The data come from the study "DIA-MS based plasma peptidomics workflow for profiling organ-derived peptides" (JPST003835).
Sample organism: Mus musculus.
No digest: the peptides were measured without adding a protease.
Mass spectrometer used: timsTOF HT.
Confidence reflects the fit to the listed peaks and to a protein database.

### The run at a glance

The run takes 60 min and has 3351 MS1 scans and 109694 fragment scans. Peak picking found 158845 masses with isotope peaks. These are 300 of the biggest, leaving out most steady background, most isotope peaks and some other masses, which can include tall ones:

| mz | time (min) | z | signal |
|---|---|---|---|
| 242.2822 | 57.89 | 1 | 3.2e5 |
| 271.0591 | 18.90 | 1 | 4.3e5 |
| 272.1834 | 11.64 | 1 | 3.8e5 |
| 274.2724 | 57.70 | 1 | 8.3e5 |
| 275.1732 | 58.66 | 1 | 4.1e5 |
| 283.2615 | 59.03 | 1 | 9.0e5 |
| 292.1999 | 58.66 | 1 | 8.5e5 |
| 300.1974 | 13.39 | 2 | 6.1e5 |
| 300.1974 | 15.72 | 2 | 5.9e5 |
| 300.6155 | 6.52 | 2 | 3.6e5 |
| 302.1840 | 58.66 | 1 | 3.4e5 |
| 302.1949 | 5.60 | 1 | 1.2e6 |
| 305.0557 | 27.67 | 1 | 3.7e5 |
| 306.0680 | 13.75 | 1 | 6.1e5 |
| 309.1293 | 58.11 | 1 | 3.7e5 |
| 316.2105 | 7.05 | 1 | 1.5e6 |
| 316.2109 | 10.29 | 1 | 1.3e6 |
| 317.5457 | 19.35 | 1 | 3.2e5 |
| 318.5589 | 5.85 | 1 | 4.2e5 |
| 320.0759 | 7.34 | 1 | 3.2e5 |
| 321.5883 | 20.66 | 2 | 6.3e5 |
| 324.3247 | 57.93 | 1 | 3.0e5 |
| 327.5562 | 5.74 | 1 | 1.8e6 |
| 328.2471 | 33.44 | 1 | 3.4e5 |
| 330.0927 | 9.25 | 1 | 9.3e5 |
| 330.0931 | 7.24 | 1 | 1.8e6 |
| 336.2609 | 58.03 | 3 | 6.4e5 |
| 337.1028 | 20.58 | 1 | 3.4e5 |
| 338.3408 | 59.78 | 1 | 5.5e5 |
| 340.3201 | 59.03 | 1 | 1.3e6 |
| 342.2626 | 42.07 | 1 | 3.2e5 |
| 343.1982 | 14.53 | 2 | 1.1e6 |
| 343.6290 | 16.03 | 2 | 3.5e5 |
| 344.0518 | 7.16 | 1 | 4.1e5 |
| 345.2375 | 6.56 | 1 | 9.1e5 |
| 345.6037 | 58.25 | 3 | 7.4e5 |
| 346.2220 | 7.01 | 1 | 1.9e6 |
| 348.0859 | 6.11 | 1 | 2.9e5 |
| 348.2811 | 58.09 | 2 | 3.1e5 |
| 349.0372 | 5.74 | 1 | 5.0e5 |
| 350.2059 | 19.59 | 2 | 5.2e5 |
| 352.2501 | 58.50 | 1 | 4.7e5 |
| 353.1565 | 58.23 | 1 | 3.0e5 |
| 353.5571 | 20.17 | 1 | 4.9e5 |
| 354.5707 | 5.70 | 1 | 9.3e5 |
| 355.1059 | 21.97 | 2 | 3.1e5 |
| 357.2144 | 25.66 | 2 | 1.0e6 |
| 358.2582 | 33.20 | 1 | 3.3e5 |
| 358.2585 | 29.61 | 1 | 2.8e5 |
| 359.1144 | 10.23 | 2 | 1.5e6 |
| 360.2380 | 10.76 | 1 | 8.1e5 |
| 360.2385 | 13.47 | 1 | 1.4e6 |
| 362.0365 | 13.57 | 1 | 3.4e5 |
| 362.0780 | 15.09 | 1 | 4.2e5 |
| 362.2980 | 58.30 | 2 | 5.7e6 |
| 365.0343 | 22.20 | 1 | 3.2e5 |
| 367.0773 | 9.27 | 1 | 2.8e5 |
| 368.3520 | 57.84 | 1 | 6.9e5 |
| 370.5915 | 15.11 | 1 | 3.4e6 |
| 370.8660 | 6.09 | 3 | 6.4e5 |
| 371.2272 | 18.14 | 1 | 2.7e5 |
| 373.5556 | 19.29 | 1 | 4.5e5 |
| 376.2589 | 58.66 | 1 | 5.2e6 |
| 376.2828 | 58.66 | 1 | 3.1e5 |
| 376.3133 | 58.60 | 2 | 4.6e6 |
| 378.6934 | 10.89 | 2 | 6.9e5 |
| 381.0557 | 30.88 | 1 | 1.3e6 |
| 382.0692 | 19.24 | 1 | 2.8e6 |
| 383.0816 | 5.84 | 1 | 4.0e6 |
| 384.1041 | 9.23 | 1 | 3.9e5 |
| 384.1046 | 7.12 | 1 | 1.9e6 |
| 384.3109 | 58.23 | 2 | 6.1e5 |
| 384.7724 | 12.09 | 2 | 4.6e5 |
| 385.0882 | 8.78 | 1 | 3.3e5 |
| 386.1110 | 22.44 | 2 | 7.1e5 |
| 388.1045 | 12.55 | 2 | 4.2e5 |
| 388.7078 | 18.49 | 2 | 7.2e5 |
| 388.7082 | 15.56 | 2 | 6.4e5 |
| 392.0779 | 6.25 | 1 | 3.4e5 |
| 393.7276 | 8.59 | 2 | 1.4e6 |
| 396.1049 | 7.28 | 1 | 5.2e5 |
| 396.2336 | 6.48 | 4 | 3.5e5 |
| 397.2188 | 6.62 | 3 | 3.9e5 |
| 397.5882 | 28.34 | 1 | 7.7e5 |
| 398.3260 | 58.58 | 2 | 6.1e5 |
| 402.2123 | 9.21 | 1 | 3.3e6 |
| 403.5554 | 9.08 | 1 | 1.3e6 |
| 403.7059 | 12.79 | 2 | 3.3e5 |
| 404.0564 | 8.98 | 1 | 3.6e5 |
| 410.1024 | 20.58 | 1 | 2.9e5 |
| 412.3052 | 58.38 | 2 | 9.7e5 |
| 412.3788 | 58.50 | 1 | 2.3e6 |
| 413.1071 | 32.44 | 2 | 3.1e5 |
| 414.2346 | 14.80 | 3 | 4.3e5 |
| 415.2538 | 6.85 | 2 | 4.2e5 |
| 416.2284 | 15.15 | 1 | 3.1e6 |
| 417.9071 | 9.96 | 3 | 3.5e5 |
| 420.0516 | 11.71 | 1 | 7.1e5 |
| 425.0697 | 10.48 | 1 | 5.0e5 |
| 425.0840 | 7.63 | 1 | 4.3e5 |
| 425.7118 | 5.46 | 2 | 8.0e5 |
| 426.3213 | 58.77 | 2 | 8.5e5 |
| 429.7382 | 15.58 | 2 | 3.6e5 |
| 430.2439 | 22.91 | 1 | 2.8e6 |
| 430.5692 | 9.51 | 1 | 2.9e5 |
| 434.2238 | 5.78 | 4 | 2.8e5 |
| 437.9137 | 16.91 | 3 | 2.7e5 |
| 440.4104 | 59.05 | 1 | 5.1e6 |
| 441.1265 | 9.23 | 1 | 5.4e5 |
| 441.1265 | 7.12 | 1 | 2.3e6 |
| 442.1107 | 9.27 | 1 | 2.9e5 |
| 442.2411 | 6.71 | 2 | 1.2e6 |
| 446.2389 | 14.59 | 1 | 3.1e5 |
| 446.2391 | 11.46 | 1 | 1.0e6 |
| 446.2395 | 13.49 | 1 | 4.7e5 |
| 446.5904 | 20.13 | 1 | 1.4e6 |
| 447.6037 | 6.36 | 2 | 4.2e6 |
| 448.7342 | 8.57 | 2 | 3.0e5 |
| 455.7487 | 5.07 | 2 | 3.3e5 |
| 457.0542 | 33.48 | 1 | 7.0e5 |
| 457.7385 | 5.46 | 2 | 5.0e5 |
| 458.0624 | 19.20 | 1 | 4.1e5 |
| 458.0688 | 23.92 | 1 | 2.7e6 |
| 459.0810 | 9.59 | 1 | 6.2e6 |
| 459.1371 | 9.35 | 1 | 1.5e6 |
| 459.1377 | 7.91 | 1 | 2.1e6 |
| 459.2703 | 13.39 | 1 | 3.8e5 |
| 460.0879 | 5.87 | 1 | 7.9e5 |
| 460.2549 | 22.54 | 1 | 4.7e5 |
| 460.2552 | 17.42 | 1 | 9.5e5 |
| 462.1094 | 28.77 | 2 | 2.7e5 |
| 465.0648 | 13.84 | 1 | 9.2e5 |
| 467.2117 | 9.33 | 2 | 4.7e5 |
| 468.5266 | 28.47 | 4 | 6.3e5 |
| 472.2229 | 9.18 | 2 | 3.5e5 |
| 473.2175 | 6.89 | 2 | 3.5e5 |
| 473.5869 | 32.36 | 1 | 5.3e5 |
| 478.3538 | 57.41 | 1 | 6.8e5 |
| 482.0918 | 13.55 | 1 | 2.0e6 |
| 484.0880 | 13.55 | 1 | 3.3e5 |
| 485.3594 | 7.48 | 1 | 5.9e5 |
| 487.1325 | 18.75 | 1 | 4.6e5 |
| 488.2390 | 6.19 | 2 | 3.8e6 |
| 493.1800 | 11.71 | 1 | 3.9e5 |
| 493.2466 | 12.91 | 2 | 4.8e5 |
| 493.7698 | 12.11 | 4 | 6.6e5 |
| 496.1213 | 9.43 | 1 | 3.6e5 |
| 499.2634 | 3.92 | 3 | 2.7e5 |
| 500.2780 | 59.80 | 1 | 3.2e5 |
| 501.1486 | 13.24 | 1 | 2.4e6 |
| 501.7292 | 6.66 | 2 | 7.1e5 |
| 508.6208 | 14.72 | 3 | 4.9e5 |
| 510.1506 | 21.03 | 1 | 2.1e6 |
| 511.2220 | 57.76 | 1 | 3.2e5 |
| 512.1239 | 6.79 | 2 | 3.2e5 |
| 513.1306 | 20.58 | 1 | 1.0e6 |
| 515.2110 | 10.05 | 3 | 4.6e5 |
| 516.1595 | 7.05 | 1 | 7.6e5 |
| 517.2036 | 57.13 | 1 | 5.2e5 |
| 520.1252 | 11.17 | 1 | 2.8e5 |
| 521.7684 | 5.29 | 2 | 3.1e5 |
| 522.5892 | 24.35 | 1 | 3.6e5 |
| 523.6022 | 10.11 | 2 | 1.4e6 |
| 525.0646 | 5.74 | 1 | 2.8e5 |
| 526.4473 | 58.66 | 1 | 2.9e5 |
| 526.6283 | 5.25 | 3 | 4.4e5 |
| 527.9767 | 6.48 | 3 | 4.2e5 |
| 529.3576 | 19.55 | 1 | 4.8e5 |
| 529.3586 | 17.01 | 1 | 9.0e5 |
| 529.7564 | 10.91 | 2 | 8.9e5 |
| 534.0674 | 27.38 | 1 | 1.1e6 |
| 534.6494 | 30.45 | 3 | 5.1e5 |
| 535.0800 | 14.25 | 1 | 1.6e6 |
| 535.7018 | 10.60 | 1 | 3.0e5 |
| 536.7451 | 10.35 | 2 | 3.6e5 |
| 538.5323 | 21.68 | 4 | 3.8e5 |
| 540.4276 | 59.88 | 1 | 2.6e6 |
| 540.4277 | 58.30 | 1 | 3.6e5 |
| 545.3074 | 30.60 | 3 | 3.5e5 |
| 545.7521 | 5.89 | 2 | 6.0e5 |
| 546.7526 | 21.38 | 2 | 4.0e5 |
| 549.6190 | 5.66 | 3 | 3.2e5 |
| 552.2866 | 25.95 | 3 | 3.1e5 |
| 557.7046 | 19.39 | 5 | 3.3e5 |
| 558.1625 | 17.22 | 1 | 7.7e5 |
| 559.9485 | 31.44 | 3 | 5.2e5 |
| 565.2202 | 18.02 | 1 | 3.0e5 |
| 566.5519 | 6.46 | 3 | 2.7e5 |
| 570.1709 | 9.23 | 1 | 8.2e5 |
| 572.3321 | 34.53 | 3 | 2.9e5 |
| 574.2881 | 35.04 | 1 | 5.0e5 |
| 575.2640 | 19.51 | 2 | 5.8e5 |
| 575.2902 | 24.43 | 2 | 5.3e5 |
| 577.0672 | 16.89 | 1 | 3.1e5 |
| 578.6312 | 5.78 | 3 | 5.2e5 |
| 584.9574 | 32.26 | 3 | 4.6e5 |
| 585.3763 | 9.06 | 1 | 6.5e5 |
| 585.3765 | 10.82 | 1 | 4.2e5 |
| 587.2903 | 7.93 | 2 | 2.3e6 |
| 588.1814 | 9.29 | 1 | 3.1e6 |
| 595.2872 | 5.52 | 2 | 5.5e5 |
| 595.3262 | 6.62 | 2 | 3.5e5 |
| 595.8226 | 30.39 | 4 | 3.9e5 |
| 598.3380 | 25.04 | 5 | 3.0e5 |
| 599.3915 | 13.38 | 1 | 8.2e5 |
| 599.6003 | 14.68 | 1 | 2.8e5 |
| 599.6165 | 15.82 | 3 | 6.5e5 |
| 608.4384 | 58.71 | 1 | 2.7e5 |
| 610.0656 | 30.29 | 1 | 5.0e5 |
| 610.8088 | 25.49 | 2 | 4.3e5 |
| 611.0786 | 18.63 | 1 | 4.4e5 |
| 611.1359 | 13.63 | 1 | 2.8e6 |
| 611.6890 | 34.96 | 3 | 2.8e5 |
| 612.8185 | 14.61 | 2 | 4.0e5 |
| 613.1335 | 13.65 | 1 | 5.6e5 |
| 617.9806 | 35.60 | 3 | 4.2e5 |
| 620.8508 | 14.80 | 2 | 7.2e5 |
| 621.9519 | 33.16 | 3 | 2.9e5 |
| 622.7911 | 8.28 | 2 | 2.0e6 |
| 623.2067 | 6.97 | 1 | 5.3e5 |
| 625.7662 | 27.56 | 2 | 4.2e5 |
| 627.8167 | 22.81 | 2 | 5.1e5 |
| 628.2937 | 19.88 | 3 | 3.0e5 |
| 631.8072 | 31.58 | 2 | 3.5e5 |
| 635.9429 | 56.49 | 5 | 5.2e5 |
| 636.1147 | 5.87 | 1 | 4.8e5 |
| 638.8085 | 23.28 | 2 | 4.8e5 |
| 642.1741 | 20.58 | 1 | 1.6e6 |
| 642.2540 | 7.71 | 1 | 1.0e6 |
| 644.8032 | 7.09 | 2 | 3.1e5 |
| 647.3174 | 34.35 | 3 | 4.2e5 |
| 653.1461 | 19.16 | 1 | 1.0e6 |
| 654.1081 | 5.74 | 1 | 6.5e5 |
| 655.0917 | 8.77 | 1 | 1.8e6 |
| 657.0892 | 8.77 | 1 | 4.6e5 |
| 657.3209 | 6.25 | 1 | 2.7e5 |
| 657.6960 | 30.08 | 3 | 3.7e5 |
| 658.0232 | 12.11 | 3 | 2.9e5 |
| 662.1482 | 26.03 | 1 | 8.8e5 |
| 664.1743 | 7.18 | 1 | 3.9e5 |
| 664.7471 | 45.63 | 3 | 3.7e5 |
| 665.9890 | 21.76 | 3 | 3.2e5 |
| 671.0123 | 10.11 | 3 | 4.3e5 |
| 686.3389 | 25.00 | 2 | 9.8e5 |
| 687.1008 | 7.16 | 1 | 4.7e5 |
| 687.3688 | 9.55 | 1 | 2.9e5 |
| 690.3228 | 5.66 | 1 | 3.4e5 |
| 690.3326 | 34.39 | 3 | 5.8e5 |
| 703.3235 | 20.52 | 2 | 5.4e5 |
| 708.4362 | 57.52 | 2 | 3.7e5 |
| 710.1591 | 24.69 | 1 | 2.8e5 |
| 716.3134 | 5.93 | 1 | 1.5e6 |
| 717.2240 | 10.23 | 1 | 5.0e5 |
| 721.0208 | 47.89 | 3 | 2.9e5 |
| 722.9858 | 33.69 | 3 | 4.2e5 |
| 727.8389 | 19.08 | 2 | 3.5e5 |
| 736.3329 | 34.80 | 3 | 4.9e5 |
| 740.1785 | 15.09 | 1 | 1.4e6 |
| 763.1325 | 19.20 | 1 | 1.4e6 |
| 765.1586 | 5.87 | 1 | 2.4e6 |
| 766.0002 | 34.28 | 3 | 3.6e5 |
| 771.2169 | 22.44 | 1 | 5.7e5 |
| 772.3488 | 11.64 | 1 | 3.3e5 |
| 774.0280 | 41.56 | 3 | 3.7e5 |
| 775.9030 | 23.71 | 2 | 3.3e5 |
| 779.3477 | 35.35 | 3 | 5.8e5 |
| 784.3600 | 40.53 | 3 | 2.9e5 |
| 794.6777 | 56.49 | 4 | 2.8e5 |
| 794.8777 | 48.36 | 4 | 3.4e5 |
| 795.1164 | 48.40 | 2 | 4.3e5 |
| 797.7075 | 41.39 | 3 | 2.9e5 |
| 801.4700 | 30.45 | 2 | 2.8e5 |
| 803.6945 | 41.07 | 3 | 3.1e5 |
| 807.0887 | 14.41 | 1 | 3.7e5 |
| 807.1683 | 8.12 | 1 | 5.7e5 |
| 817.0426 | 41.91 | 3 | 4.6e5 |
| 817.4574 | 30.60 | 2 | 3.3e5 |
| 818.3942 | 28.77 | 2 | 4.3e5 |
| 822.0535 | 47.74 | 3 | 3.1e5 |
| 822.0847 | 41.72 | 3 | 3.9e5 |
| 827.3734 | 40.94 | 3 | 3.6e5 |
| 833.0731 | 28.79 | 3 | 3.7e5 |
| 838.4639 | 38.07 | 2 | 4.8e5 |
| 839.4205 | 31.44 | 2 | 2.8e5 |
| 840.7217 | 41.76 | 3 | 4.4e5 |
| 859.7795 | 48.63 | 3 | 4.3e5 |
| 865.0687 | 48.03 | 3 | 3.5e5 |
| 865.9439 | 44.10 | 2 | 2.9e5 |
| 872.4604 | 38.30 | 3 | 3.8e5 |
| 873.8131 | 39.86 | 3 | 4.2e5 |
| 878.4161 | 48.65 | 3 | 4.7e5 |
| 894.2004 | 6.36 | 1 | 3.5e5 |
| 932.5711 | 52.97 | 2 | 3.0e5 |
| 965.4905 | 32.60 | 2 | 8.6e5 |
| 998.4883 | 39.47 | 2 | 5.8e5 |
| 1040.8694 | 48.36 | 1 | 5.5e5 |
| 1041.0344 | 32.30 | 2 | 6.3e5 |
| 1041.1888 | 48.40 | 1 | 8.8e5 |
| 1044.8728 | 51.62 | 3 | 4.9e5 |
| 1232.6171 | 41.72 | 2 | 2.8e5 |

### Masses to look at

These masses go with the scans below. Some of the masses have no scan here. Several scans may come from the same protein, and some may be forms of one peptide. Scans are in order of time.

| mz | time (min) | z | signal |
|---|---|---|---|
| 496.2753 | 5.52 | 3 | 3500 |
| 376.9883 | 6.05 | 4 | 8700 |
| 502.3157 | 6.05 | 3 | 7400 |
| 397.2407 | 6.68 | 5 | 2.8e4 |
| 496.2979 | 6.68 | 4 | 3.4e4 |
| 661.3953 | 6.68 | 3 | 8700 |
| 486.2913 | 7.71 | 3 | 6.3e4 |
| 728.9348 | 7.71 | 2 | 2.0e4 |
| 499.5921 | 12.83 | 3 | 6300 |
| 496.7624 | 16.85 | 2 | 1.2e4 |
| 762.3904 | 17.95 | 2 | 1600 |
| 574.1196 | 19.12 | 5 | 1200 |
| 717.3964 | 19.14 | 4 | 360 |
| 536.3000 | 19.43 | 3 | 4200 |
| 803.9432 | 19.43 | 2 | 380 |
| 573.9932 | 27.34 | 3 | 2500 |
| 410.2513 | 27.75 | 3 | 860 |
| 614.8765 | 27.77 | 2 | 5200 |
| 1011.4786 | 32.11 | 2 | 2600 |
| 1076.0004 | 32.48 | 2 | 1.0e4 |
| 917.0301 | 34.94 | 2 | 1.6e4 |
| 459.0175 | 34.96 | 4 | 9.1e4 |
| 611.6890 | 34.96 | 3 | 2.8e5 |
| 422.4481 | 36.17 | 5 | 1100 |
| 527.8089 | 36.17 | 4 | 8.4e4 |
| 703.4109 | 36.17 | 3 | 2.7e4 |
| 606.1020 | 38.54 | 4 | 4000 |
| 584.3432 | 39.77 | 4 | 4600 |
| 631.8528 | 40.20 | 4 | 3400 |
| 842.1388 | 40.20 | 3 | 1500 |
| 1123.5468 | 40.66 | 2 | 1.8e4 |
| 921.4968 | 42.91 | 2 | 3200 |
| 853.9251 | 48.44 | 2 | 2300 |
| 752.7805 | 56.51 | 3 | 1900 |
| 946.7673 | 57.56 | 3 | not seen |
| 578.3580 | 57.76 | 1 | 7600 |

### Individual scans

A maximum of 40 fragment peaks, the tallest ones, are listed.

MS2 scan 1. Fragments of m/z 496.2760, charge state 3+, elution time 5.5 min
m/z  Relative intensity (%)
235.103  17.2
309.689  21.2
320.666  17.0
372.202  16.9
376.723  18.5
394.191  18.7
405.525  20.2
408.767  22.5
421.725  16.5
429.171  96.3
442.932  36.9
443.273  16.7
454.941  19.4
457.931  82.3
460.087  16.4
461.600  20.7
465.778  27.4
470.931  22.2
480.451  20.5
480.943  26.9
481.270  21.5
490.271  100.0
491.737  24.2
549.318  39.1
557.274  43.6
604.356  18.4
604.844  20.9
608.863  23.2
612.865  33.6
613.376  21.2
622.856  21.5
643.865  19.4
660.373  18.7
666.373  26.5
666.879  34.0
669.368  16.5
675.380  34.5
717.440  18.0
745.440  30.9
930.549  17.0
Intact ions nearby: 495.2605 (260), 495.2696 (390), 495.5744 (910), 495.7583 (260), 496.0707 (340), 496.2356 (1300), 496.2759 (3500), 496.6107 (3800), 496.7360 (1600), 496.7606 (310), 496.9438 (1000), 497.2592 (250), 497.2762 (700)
Peptide call: DFKRVVGKKGESH [near certain, 99%]
Assigned peaks:
  235.103 a2
  429.171 y4
  457.931 y12^3
  465.778 b8^2
  490.271 parent-H2O^3
  612.865 y11^2
  622.856 b11^2
  666.373 b12^2
  666.879 b12^2 13C
  717.440 a6
  745.440 b6
  930.549 b8

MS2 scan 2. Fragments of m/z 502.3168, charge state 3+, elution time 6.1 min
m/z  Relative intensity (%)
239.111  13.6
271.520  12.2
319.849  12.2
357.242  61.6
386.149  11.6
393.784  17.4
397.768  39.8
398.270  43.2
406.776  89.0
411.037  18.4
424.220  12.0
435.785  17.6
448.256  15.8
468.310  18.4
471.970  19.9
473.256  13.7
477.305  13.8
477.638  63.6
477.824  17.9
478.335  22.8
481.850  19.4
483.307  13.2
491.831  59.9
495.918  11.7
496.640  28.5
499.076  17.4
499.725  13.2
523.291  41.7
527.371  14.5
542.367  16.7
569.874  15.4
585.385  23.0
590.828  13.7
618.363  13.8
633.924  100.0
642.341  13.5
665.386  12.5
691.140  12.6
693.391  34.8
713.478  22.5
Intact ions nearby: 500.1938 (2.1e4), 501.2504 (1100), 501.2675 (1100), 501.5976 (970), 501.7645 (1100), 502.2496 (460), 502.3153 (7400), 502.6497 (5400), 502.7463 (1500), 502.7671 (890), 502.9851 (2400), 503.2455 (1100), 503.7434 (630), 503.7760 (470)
Peptide call: AKRTKKVGIVGKYG [near certain, 99%]
Assigned peaks:
  357.242 b6^2
  397.768 b7-H2O^2
  398.270 b7-NH3^2
  406.776 b7^2
  424.220 y4
  448.256 int. VGKY
  491.831 b9^2
  496.640 parent-NH3^3
  523.291 y5
  569.874 b11^2
  585.385 b5
  633.924 b12^2
  693.391 y7
  713.478 b6

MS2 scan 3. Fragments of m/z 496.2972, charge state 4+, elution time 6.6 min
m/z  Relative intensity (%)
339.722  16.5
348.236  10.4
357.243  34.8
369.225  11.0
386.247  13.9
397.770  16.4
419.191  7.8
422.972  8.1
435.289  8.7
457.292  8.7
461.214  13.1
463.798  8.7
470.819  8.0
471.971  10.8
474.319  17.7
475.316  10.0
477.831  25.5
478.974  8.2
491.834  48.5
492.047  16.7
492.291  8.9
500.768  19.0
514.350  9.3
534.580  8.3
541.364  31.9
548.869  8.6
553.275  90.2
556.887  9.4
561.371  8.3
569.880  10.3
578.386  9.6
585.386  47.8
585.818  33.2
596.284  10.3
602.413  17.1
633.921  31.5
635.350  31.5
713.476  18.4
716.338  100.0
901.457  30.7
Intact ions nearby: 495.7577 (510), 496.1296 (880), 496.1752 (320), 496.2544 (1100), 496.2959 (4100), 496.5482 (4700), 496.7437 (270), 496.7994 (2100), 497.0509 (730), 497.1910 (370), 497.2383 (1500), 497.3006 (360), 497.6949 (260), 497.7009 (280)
Relative to scan 2, this peptide measures about 477.23 Da heavier. The peaks in common include scan 2's b5, b6, b6^2, b9^2, b11^2 and b12^2. Moved by the same mass: that scan's y4 to 901.457 (y8 here).
Peptide call: AKRTKKVGIVGKYGTRYG [near certain, 99%]
Assigned peaks:
  348.236 b6-H2O^2
  357.243 b6^2
  397.770 b7-H2O^2
  435.289 b8^2
  457.292 b4
  491.834 b9^2
  492.047 parent-NH3^4
  500.768 y9^2
  514.350 int. KRTK
  541.364 b10^2
  553.275 y5
  561.371 b11-NH3^2
  569.880 b11^2
  585.386 b5
  585.818 y11^2
  633.921 b12^2
  635.350 y12^2
  713.476 b6
  716.338 y6
  901.457 y8

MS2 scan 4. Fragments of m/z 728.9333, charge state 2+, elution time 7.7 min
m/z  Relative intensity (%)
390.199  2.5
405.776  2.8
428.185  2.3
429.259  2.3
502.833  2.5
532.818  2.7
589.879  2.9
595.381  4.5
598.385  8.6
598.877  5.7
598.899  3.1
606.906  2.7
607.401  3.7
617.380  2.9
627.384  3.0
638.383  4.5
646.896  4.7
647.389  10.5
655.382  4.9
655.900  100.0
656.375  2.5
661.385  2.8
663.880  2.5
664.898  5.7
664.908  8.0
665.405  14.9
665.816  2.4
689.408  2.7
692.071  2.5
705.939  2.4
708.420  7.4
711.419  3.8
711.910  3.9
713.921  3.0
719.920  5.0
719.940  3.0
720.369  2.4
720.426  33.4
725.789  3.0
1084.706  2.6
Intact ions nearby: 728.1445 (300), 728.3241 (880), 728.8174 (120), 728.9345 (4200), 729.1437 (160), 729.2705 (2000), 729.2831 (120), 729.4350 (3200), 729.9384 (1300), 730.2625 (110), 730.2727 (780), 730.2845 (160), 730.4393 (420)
Peptide call: SAIRRLKELKDQ [very likely, 85%]
Assigned peaks:
  390.199 y3
  589.879 b10-NH3^2
  598.385 b10^2
  646.896 b11-H2O^2
  647.389 b11-NH3^2
  655.900 b11^2
  719.920 parent-H2O^2
  720.426 parent-NH3^2

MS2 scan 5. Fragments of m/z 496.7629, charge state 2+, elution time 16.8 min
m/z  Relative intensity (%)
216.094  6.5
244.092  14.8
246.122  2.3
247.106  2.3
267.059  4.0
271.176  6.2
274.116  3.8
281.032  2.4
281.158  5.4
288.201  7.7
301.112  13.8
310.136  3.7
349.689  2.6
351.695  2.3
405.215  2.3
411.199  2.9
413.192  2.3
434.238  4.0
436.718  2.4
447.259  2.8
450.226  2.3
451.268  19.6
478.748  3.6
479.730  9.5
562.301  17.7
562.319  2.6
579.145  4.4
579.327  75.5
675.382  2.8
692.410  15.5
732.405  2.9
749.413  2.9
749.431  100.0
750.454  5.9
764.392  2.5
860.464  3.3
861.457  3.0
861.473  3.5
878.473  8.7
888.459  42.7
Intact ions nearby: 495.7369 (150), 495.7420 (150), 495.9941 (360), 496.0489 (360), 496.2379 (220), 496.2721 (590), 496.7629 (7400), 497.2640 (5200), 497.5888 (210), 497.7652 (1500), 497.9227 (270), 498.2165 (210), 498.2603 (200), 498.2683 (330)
Peptide call: NEGIQYLR [near certain, 99%]
Assigned peaks:
  216.094 a2
  244.092 b2
  271.176 y2-NH3
  288.201 y2
  301.112 b3
  405.215 int. IQY
  434.238 y3-NH3
  451.268 y3
  562.301 y4-NH3
  579.327 y4
  675.382 y5-NH3
  692.410 y5
  732.405 y6-NH3
  749.431 y6
  860.464 y7-H2O
  861.457 y7-NH3
  861.473 y7-H2O 13C
  878.473 y7

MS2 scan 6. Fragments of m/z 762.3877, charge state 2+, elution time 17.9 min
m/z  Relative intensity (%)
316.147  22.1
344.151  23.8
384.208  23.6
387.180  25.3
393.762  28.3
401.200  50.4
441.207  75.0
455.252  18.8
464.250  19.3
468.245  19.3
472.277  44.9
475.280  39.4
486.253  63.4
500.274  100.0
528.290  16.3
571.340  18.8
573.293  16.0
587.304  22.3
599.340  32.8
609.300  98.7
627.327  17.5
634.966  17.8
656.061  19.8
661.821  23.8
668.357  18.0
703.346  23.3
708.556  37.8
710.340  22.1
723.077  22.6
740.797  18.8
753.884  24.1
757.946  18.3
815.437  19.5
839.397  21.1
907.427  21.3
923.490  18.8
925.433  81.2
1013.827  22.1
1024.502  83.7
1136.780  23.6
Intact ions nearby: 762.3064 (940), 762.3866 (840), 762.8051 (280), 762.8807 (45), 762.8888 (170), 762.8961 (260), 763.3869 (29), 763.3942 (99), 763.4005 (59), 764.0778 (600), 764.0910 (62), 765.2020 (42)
Peptide call: AISEVVSQTPAPSTH [near certain, 99%]
Assigned peaks:
  316.147 int. SEV
  344.151 y3
  401.200 b4
  441.207 y4
  472.277 a5
  500.274 b5
  571.340 a6
  599.340 b6
  609.300 y6
  661.821 y13-NH3^2
  668.357 b7-H2O
  710.340 y7
  753.884 parent-NH3^2
  907.427 y9-H2O
  925.433 y9
  1024.502 y10

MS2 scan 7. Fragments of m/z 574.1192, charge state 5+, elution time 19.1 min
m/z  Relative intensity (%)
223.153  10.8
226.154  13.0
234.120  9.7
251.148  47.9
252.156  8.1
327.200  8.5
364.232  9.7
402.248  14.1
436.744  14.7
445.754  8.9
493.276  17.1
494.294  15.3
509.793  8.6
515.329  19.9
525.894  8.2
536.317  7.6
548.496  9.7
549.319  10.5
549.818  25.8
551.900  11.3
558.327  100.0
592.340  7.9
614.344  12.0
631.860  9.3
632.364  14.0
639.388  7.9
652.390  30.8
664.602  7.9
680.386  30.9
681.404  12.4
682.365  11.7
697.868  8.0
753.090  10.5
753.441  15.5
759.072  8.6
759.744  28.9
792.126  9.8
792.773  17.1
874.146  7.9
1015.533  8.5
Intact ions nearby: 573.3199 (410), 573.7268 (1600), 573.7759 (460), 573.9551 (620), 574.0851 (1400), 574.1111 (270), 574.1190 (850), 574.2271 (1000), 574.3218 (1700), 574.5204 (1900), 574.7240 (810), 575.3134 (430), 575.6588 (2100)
Peptide call: LHLEVFSPRNEGKPFPKHTHLVRQ [near certain, 99%]
Assigned peaks:
  223.153 a2
  226.154 int. KP
  251.148 b2
  364.232 b3
  402.248 y3
  436.744 y7-H2O^2
  445.754 y7^2
  493.276 b4
  509.793 y8^2
  515.329 y4
  549.319 y9-H2O^2
  549.818 y9-NH3^2
  558.327 y9^2
  592.340 b5
  631.860 y10^2
  632.364 y10^2 13C
  652.390 y5
  680.386 y11^2
  682.365 int. PRNEGK
  753.441 y6
  759.072 y19^3

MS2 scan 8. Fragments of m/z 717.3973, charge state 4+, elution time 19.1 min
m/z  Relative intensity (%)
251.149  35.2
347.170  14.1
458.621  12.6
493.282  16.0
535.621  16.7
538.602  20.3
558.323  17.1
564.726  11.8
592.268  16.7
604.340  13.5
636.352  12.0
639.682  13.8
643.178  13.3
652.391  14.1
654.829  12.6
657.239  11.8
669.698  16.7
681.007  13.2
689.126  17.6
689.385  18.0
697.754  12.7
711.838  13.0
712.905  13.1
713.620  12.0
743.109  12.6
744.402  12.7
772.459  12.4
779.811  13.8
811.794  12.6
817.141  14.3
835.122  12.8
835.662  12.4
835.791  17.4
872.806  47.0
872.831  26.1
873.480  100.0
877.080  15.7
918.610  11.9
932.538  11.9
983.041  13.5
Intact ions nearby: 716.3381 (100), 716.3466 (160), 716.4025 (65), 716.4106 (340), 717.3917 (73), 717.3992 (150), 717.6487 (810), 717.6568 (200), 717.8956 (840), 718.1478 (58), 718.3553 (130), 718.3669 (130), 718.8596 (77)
Same neutral mass as scan 7, in a different charge state and at about the same time. Shared peaks include that scan's b2, y5 and y9^2.
Peptide call: LHLEVFSPRNEGKPFPKHTHLVRQ [very likely, 90%]
Assigned peaks:
  251.149 b2
  535.621 b14^3
  558.323 y9^2
  652.391 y5
  689.126 y23^4
  872.806 y22^3

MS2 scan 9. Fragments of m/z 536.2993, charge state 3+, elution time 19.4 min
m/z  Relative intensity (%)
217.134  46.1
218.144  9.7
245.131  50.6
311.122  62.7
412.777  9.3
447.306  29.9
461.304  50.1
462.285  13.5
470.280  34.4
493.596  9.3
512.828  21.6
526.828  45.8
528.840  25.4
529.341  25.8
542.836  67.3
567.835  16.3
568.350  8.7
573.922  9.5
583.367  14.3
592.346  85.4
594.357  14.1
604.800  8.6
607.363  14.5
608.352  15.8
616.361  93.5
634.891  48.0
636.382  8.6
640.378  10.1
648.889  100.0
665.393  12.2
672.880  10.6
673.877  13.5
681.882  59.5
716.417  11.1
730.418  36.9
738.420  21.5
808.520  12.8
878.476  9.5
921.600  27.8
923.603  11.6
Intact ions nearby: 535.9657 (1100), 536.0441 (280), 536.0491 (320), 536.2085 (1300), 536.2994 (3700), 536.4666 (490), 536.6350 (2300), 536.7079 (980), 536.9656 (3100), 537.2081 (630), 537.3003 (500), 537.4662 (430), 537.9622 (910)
Peptide call: MLMPKKNRIAIYE [near certain, 99%]
Assigned peaks:
  217.134 a2
  245.131 b2
  311.122 y2
  470.280 int. LMPK
  567.835 y9^2
  592.346 b10^2
  607.363 y10-H2O^2
  616.361 y10^2
  640.378 b11-NH3^2
  648.889 b11^2
  672.880 y11-H2O^2
  681.882 y11^2
  730.418 b12^2
  738.420 y12^2
  878.476 y7

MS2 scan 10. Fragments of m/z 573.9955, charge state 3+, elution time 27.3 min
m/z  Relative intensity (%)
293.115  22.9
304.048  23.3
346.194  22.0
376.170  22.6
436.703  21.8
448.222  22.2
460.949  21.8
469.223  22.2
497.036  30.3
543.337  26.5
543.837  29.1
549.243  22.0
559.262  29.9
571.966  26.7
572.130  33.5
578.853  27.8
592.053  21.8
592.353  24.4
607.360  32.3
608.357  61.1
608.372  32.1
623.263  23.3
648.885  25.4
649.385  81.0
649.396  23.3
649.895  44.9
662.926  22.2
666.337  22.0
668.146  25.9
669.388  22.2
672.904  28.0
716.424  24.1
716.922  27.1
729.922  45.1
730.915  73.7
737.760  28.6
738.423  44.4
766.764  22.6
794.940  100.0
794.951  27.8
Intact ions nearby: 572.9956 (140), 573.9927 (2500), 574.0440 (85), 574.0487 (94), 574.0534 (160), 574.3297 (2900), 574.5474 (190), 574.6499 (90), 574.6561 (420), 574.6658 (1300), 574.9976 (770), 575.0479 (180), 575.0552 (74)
Against scan 9, the neutral mass is about 113.09 Da heavier. Shared peaks include scan 9's b11^2. Moved by the same mass, divided by the ion's charge: that scan's y10^2 to 672.904 (y11^2 here), y11^2 to 738.423 (y12^2 here).
Peptide call: MLMPKKNRIAIYEL [very likely, 90%]
Assigned peaks:
  376.170 b3
  648.885 b11^2
  672.904 y11^2
  738.423 y12^2
  794.940 b13^2

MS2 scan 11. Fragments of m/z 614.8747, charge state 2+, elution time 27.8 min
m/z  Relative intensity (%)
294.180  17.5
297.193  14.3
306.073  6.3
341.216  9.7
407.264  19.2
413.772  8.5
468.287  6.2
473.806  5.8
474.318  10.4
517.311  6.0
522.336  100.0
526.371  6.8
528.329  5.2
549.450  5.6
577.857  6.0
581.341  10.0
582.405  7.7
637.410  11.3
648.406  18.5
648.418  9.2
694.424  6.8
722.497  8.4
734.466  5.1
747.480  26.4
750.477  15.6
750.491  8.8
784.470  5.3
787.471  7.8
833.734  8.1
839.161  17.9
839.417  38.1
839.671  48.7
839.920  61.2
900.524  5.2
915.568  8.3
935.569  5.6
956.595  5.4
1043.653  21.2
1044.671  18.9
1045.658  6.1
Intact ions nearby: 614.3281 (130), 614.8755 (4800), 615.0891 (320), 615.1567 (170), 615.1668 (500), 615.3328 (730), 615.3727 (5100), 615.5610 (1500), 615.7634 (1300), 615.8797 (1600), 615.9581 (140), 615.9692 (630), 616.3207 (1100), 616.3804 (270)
Peptide call: GQPAKVLQLFK [near certain, 99%]
Assigned peaks:
  294.180 y2
  297.193 int. PAK
  341.216 int. VLQ
  407.264 y3
  468.287 b9^2
  473.806 y8^2
  517.311 y4-H2O
  522.336 y9^2
  577.857 y10-NH3^2
  581.341 b6
  648.406 y5
  694.424 b7
  747.480 y6
  935.569 b9
  1043.653 y9

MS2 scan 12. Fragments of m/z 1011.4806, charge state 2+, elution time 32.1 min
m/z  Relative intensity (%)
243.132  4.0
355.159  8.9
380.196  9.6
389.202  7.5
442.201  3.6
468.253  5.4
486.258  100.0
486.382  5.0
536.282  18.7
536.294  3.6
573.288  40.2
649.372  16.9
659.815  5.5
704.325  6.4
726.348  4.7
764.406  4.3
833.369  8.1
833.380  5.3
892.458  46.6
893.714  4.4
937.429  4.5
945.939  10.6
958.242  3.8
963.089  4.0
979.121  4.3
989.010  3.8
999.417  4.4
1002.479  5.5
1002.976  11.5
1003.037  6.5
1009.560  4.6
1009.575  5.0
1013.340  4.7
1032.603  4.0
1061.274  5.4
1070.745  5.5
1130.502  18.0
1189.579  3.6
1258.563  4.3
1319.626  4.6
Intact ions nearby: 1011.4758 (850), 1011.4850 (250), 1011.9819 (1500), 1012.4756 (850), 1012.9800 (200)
Peptide call: HLEGVIDQPEAEMSPQEL [near certain, 99%]
Assigned peaks:
  243.132 y2-H2O
  355.159 int. QPE
  380.196 b3
  389.202 y3
  468.253 y4-H2O
  486.258 y4
  536.282 b5
  573.288 y5
  649.372 b6
  659.815 b12^2
  704.325 y6
  764.406 b7
  833.369 y7
  892.458 b8
  937.429 b17-NH3^2
  945.939 b17^2
  1002.479 parent-H2O^2
  1002.976 parent-NH3^2
  1130.502 y10
  1189.579 b11
  1258.563 y11

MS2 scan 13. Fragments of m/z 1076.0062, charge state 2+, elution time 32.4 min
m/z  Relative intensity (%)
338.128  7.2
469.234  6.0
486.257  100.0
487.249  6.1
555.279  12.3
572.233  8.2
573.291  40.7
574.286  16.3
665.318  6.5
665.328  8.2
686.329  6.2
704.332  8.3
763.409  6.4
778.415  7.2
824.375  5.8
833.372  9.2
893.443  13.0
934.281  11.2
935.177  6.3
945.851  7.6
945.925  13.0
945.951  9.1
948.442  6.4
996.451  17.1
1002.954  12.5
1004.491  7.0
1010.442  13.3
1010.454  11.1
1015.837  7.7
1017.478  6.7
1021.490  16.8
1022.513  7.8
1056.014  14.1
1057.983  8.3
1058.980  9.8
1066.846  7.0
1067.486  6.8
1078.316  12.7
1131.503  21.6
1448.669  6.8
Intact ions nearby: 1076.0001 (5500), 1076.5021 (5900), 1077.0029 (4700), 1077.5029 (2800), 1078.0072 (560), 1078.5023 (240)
Relative to scan 12, the neutral mass is about 129.05 Da heavier. The peaks in common include scan 12's y4, y5, y6 and y7. Shifted by that mass, divided by the ion's charge: that scan's b5 to 665.328 (b6 here), b6 to 778.415 (b7 here), b7 to 893.443 (b8 here), b8 to 1021.490 (b9 here), b17^2 to 1010.454 (b18^2 here).
Peptide call: EHLEGVIDQPEAEMSPQEL [near certain, 99%]
Assigned peaks:
  469.234 y4-NH3
  486.257 y4
  555.279 y5-H2O
  573.291 y5
  665.328 b6
  686.329 y6-H2O
  704.332 y6
  778.415 b7
  824.375 b15-H2O^2
  833.372 y7
  893.443 b8
  945.925 b17^2
  1002.954 y18-NH3^2
  1010.454 b18^2
  1021.490 b9
  1067.486 parent-NH3^2

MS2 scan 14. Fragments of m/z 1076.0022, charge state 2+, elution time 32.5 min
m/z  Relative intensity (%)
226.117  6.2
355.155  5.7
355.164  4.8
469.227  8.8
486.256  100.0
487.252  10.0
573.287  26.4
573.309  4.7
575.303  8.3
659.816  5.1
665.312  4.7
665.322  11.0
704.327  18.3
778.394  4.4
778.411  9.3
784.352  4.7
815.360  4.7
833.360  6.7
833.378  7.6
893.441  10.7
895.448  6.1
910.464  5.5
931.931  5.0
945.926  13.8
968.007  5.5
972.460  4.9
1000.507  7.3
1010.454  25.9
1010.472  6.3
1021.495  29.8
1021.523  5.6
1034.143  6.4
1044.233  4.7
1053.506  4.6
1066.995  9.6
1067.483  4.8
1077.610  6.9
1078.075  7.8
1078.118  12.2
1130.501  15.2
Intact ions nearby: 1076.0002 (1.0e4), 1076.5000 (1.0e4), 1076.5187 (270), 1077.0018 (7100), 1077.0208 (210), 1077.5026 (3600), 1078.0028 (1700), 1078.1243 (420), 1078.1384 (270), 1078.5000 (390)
Same precursor as scan 13 and at about the same time. Recurring here: scan 13's b8, b9, b17^2, b18^2, y4, y5, y6 and y7.
Peptide call: EHLEGVIDQPEAEMSPQEL [near certain, 99%]
Assigned peaks:
  226.117 int. QP
  355.164 int. QPE
  469.227 y4-NH3
  486.256 y4
  573.287 y5
  659.816 b12^2
  665.322 b6
  704.327 y6
  778.411 b7
  815.360 y7-H2O
  833.378 y7
  893.441 b8
  945.926 b17^2
  1010.454 b18^2
  1021.495 b9
  1066.995 parent-H2O^2
  1067.483 parent-NH3^2
  1130.501 y10

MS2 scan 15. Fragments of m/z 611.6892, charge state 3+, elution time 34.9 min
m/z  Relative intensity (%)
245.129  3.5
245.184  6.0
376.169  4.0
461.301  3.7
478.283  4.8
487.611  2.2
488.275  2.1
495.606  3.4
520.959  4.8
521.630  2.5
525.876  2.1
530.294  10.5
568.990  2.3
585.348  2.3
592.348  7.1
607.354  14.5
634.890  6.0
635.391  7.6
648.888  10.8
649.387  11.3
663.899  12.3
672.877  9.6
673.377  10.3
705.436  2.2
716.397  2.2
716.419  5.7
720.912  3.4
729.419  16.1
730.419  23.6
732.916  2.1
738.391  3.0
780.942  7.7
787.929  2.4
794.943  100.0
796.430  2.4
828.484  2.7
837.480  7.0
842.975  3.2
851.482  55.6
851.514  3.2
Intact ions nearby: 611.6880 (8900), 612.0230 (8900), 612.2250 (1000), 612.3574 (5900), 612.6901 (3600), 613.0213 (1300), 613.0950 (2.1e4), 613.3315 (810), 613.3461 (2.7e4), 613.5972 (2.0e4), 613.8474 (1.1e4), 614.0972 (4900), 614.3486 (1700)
Compared with scan 10, the neutral mass is about 113.08 Da heavier. Shared peaks include that scan's b3, b11^2 and b13^2.
Peptide call: MLMPKKNRIAIYELL [near certain, 99%]
Assigned peaks:
  245.129 b2
  245.184 y2
  376.169 b3
  592.348 b10^2
  648.888 b11^2
  649.387 b11^2 13C
  729.419 b6
  730.419 b12^2
  794.943 b13^2
  842.975 b14-NH3^2
  851.482 b14^2
  851.514 y14^2

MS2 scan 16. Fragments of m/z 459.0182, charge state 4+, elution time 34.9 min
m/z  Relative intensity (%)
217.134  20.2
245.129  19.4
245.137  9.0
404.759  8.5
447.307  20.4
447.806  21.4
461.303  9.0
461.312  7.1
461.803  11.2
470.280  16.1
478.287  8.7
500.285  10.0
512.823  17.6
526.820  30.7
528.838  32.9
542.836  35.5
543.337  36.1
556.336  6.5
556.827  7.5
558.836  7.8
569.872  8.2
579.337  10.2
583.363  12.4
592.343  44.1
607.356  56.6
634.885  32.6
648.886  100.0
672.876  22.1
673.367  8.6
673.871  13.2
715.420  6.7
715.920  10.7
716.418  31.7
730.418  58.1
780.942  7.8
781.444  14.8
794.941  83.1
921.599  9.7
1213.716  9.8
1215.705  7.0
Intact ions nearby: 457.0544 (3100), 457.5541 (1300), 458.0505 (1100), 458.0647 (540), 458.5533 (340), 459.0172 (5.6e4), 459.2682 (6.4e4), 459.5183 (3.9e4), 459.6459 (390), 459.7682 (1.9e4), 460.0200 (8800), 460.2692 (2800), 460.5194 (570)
Same neutral mass as scan 15, at another charge and at about the same time. Recurring here: that scan's b2, b10^2, b11^2, b12^2 and b13^2.
Peptide call: MLMPKKNRIAIYELL [near certain, 99%]
Assigned peaks:
  217.134 a2
  245.129 b2
  470.280 int. LMPK
  500.285 b8^2
  556.827 b9^2
  592.343 b10^2
  648.886 b11^2
  730.418 b12^2
  794.941 b13^2
  1215.705 y10-NH3

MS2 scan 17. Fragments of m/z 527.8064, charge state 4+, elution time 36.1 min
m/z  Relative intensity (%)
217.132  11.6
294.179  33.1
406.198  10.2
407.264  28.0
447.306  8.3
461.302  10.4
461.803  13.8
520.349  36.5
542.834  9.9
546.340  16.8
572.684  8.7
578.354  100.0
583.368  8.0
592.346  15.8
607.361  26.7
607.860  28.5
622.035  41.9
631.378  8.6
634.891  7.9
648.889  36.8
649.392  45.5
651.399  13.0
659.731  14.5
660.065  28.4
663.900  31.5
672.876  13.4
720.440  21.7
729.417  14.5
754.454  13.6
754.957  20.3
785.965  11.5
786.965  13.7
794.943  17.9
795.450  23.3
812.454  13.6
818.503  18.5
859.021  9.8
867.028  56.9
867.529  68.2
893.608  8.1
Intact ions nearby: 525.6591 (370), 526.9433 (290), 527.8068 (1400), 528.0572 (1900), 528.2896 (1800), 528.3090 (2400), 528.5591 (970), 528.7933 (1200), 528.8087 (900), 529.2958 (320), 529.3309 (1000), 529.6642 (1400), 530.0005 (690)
Compared with scan 15, the neutral mass is about 275.15 Da heavier. The peaks in common include scan 15's b6, b10^2, b11^2 and b13^2.
Peptide call: MLMPKKNRIAIYELLFK [near certain, 99%]
Assigned peaks:
  294.179 y2
  406.198 int. IYE
  407.264 y3
  520.349 y4
  578.354 y14^3
  592.346 b10^2
  622.035 y15^3
  631.378 y5-H2O
  648.889 b11^2
  649.392 y5
  659.731 y16^3
  660.065 y16^3 13C
  729.417 b6
  754.454 y12^2
  754.957 y12^2 13C
  794.943 b13^2
  795.450 b13^2 13C
  812.454 y6
  818.503 y13^2
  867.028 y14^2
  867.529 y14^2 13C

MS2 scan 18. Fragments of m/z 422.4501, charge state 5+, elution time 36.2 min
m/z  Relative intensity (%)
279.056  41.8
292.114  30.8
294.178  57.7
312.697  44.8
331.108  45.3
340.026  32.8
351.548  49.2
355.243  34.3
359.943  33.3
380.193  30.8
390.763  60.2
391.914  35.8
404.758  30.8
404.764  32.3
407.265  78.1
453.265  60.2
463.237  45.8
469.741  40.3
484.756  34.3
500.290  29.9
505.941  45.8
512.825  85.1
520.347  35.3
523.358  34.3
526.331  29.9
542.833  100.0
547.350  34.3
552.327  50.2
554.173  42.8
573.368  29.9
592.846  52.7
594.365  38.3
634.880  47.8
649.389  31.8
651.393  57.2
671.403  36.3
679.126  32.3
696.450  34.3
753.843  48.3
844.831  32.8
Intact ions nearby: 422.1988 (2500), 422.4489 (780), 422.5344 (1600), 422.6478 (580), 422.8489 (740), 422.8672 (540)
The same neutral mass as scan 17, in a different charge state and at about the same time. The peaks in common include that scan's y2, y3, y4 and y5.
Peptide call: MLMPKKNRIAIYELLFK [very likely, 90%]
Assigned peaks:
  294.178 y2
  407.265 y3
  500.290 b8^2
  520.347 y4
  649.389 y5

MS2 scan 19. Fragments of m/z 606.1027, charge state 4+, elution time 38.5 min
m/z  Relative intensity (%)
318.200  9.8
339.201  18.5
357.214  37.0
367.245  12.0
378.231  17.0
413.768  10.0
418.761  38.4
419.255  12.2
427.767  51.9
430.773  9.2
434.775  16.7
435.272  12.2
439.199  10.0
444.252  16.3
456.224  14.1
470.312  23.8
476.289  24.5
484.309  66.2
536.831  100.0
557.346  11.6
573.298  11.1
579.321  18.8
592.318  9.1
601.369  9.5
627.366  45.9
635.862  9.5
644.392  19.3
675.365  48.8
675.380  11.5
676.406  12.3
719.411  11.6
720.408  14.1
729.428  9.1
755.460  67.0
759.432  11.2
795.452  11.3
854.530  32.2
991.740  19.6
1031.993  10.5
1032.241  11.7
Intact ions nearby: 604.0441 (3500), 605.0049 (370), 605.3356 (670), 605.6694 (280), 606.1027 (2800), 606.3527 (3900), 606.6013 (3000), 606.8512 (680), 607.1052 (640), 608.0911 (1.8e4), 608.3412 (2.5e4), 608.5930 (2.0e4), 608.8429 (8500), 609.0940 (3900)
Peptide call: [+42.0106]-SKVSFKITLTSDPRLPYKVLS [very likely, 90%]
Assigned peaks:
  318.200 y3
  339.201 b3-H2O
  357.214 b3
  367.245 int. PRL
  444.252 b4
  456.224 int. SDPR
  476.289 int. SFKI
  536.831 y9^2
  601.369 int. PYKVL
  627.366 int. PRLPY
  675.365 b12^2
  719.411 b6
  755.460 int. PRLPYK
  795.452 y14^2

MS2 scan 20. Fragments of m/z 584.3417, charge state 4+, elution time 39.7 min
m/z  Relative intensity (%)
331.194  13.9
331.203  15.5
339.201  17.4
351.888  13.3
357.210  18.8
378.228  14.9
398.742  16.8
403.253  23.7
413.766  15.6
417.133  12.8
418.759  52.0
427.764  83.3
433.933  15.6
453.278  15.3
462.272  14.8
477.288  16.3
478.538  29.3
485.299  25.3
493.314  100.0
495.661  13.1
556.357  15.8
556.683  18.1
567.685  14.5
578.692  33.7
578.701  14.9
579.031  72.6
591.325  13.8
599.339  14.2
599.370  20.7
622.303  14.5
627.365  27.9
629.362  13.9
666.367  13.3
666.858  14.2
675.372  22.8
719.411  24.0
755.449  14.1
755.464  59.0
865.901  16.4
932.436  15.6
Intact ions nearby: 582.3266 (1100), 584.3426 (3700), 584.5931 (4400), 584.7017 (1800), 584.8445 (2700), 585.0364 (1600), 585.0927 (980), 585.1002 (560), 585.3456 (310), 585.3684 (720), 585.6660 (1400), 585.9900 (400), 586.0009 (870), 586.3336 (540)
Compared with scan 19, this peptide measures about 87.04 Da lighter. Recurring here: scan 19's b3, b6 and b12^2. Shifted by that mass, divided by the ion's charge: scan 19's y9^2 to 493.314 (y8^2 here).
Peptide call: [+42.0106]-SKVSFKITLTSDPRLPYKVL [toss-up, 60%]
Assigned peaks:
  339.201 b3-H2O
  357.210 b3
  462.272 int. KVSF
  493.314 y8^2
  591.325 b5
  627.365 int. PRLPY
  666.367 b12-H2O^2
  666.858 b12-NH3^2
  675.372 b12^2
  719.411 b6
  755.464 int. PRLPYK

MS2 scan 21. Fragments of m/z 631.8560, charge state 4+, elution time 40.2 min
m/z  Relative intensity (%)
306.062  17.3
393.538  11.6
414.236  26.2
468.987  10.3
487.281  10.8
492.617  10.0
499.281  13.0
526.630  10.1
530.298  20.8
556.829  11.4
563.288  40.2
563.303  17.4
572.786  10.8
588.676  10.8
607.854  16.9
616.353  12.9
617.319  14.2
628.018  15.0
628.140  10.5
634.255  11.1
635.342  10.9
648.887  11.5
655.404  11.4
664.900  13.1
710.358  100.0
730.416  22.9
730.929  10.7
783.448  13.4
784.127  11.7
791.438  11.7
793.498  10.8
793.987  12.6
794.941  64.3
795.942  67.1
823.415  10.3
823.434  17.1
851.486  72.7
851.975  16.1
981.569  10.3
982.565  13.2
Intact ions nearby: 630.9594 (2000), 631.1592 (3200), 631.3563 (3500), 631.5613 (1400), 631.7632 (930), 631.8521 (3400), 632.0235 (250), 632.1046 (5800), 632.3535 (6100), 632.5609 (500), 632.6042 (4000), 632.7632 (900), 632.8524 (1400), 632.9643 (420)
Relative to scan 15, this peptide measures about 691.35 Da heavier. Shared peaks include scan 15's b11^2, b12^2, b13^2 and b14^2.
Peptide call: MLMPKKNRIAIYELLFKEGVM [very likely, 90%]
Assigned peaks:
  414.236 int. KEGV
  487.281 b12^3
  530.298 b13^3
  556.829 b9^2
  563.288 y5
  648.887 b11^2
  710.358 y6
  730.416 b12^2
  794.941 b13^2
  823.434 y7
  851.486 b14^2
  981.569 b16^2

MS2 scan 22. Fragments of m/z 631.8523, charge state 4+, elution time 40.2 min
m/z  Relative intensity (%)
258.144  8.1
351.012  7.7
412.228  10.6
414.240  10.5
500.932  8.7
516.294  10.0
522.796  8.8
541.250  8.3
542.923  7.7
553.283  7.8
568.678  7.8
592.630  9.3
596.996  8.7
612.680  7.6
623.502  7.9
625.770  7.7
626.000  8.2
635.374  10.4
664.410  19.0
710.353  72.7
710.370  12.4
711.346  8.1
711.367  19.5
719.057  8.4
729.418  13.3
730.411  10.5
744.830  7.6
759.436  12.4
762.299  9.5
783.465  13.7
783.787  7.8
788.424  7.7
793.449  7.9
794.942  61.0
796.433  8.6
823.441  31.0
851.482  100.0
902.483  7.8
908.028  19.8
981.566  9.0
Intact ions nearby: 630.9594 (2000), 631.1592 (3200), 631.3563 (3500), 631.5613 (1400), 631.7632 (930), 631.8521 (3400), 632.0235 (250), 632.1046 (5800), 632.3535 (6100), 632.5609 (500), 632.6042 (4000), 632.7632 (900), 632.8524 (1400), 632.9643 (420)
The same precursor as scan 21 and at about the same time. Recurring here: that scan's b12^2, b13^2, b14^2, b16^2, y6 and y7.
Peptide call: MLMPKKNRIAIYELLFKEGVM [very likely, 90%]
Assigned peaks:
  258.144 int. KE
  412.228 y7^2
  710.353 y6
  729.418 b6
  730.411 b12^2
  759.436 b19^3
  794.942 b13^2
  823.441 y7
  851.482 b14^2
  908.028 b15^2
  981.566 b16^2

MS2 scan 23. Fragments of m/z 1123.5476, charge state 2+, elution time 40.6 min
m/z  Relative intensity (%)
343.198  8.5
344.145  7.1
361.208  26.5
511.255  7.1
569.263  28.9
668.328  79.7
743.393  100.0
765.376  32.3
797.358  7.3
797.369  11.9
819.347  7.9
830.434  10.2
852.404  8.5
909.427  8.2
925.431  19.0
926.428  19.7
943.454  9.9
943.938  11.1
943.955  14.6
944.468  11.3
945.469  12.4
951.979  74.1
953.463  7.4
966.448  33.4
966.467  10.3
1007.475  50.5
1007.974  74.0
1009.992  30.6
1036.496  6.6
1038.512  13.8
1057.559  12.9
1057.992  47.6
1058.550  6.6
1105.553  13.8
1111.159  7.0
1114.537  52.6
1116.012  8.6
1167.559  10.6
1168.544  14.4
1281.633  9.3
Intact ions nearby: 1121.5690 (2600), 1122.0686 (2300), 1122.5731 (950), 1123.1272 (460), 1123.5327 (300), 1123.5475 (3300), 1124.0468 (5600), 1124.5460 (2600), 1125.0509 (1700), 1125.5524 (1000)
Peptide call: no confident match

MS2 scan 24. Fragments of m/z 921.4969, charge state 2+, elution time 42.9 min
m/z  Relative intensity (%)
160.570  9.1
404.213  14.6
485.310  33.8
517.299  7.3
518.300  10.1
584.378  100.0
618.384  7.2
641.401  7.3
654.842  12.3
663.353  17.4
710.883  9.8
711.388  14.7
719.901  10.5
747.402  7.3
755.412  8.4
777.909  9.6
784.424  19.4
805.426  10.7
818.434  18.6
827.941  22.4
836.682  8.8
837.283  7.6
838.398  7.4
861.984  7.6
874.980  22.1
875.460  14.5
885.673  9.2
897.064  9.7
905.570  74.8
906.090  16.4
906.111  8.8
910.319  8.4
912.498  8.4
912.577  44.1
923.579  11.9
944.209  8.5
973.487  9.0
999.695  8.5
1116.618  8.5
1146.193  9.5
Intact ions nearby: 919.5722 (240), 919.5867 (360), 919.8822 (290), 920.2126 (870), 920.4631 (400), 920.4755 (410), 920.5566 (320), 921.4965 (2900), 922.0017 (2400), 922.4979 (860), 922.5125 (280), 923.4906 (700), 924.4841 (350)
Peptide call: SLKGVVPEDAVETLAGSLG [very likely, 90%]
Assigned peaks:
  404.213 y5
  485.310 b5
  517.299 y6
  584.378 b6
  654.842 b13-NH3^2
  663.353 b13^2
  710.883 b14-H2O^2
  711.388 b14-NH3^2
  719.901 b14^2
  755.412 b15^2
  818.434 b17-H2O^2
  874.980 b18-H2O^2
  912.498 parent-H2O^2

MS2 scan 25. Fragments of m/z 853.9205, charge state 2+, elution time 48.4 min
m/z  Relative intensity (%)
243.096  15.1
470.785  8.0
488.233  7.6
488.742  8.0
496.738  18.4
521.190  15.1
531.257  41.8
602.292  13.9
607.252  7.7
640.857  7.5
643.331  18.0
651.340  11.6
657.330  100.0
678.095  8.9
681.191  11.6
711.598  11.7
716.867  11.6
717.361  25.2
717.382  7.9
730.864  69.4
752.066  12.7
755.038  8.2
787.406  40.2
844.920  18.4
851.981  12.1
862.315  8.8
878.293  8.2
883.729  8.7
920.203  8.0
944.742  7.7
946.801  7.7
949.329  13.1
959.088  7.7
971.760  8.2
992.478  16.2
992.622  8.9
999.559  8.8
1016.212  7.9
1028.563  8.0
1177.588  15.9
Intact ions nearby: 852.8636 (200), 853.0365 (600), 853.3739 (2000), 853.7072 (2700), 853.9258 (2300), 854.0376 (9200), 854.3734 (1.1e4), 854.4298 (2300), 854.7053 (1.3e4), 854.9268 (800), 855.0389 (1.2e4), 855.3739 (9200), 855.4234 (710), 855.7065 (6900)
Peptide call: [+42.0106]-AEYDLTTRIAHFLD [near certain, 99%]
Assigned peaks:
  243.096 b2
  488.233 b8-NH3^2
  496.738 b8^2
  521.190 b4
  531.257 y4
  602.292 y5
  651.340 y11^2
  657.330 b11^2
  730.864 b12^2
  787.406 b13^2
  844.920 parent-H2O^2
  992.478 b8

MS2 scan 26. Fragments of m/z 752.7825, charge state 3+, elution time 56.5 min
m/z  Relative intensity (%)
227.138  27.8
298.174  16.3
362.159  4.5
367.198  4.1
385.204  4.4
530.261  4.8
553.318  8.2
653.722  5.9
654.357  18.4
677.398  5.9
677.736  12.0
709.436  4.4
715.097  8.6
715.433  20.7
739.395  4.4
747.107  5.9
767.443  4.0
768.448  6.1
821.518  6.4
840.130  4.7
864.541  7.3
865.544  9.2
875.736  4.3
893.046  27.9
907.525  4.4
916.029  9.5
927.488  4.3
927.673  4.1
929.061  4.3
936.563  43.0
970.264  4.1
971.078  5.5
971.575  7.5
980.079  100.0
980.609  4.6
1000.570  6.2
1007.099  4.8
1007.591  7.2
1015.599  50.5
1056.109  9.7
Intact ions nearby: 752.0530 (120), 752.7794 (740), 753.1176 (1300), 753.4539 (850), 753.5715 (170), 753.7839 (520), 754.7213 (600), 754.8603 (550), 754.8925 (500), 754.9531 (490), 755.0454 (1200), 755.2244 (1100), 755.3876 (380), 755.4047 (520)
Peptide call: [+42.0106]-ALASSGSGAGLLRFLRLVGQLK [toss-up, 60%]
Assigned peaks:
  227.138 b2
  298.174 b3
  367.198 b4-H2O
  385.204 b4
  653.722 y19^3
  677.398 y20^3
  677.736 y20^3 13C
  715.097 y21^3
  715.433 y21^3 13C
  747.107 parent-NH3^3
  864.541 y16^2
  893.046 y17^2
  936.563 y18^2
  971.078 y19-H2O^2
  971.575 y19-NH3^2
  980.079 y19^2
  1007.099 y20-NH3^2
  1007.591 y20-NH3^2 13C
  1015.599 y20^2

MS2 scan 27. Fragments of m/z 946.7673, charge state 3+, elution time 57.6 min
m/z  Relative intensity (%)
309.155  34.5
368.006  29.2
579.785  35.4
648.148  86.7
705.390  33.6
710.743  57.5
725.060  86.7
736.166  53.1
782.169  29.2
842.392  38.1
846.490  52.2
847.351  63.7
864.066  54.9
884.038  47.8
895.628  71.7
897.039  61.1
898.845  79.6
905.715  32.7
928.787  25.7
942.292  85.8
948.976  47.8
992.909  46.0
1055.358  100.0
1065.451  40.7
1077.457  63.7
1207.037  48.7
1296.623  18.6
Peptide call: unidentified

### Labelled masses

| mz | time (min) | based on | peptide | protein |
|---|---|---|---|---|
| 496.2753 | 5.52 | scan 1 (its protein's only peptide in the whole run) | DFKRVVGKKGESH | Txnl1 (rests on one peptide) |
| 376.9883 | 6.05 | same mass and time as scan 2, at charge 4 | AKRTKKVGIVGKYG | Rpl37a |
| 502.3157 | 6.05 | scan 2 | AKRTKKVGIVGKYG | Rpl37a |
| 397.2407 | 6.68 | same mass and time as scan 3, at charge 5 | AKRTKKVGIVGKYGTRYG | Rpl37a |
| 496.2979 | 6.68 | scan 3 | AKRTKKVGIVGKYGTRYG | Rpl37a |
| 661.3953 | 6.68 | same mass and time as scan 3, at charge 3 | AKRTKKVGIVGKYGTRYG | Rpl37a |
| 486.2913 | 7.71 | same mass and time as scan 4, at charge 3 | SAIRRLKELKDQ | Rpl37a |
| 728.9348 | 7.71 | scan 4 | SAIRRLKELKDQ | Rpl37a |
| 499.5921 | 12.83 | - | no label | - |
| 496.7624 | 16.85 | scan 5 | NEGIQYLR | Rps10 |
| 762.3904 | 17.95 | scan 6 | AISEVVSQTPAPSTH | Cast |
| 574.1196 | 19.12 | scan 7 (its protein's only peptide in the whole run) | LHLEVFSPRNEGKPFPKHTHLVRQ | Dsg2 (rests on one peptide) |
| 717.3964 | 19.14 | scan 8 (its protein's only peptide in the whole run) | LHLEVFSPRNEGKPFPKHTHLVRQ | Dsg2 (rests on one peptide) |
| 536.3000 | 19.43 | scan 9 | MLMPKKNRIAIYE | Rps10 |
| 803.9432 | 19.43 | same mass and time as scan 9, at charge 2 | MLMPKKNRIAIYE | Rps10 |
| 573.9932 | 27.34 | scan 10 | MLMPKKNRIAIYEL | Rps10 |
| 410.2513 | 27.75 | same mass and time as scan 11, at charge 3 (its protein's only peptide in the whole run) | GQPAKVLQLFK | Lyrm7 (rests on one peptide) |
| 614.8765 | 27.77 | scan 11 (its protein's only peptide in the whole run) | GQPAKVLQLFK | Lyrm7 (rests on one peptide) |
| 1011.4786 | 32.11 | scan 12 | HLEGVIDQPEAEMSPQEL | Mcfd2 |
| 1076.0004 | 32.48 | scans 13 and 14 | EHLEGVIDQPEAEMSPQEL | Mcfd2 |
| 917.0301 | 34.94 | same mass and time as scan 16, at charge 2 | MLMPKKNRIAIYELL | Rps10 |
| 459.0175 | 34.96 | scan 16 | MLMPKKNRIAIYELL | Rps10 |
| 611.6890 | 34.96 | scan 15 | MLMPKKNRIAIYELL | Rps10 |
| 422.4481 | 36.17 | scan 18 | MLMPKKNRIAIYELLFK | Rps10 |
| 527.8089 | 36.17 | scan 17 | MLMPKKNRIAIYELLFK | Rps10 |
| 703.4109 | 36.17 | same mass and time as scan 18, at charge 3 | MLMPKKNRIAIYELLFK | Rps10 |
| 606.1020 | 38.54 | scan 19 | [+42.0106]-SKVSFKITLTSDPRLPYKVLS | Ufm1 |
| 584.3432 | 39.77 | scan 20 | [+42.0106]-SKVSFKITLTSDPRLPYKVL (uncertain) | Ufm1, if the peptide is right |
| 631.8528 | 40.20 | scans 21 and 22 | MLMPKKNRIAIYELLFKEGVM | Rps10 |
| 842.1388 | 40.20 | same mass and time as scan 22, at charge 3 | MLMPKKNRIAIYELLFKEGVM | Rps10 |
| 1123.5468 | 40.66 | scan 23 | no label | - |
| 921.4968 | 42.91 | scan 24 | SLKGVVPEDAVETLAGSLG | Cast |
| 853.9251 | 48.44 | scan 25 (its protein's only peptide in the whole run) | [+42.0106]-AEYDLTTRIAHFLD | Eif3e (rests on one peptide) |
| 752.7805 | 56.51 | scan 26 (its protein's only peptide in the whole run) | [+42.0106]-ALASSGSGAGLLRFLRLVGQLK (uncertain) | Hddc2, if the peptide is right (rests on one peptide) |
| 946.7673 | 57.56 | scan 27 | no label | - |
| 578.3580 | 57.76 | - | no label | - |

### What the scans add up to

- Scans 2, 3 and 4: 3 peptides of Large ribosomal subunit protein eL43 (Rpl37a, P61514). These scans cover residues 2-19 and 81-92 of its 92 residues.
- Scans 5, 9, 10, 15, 16, 17, 18, 21 and 22: 6 peptides of Small ribosomal subunit protein eS10 (Rps10, P63325). These scans cover residues 1-21 and 73-80 of its 165 residues.
- Scans 6 and 24: 2 peptides of Calpastatin (Cast, P51125). These scans cover residues 502-520 and 616-630 of its 788 residues.
- Scans 12, 13 and 14: 2 peptides of Multiple coagulation factor deficiency protein 2 homolog (Mcfd2, Q8K5B2). These scans cover residues 53-71 of its 145 residues.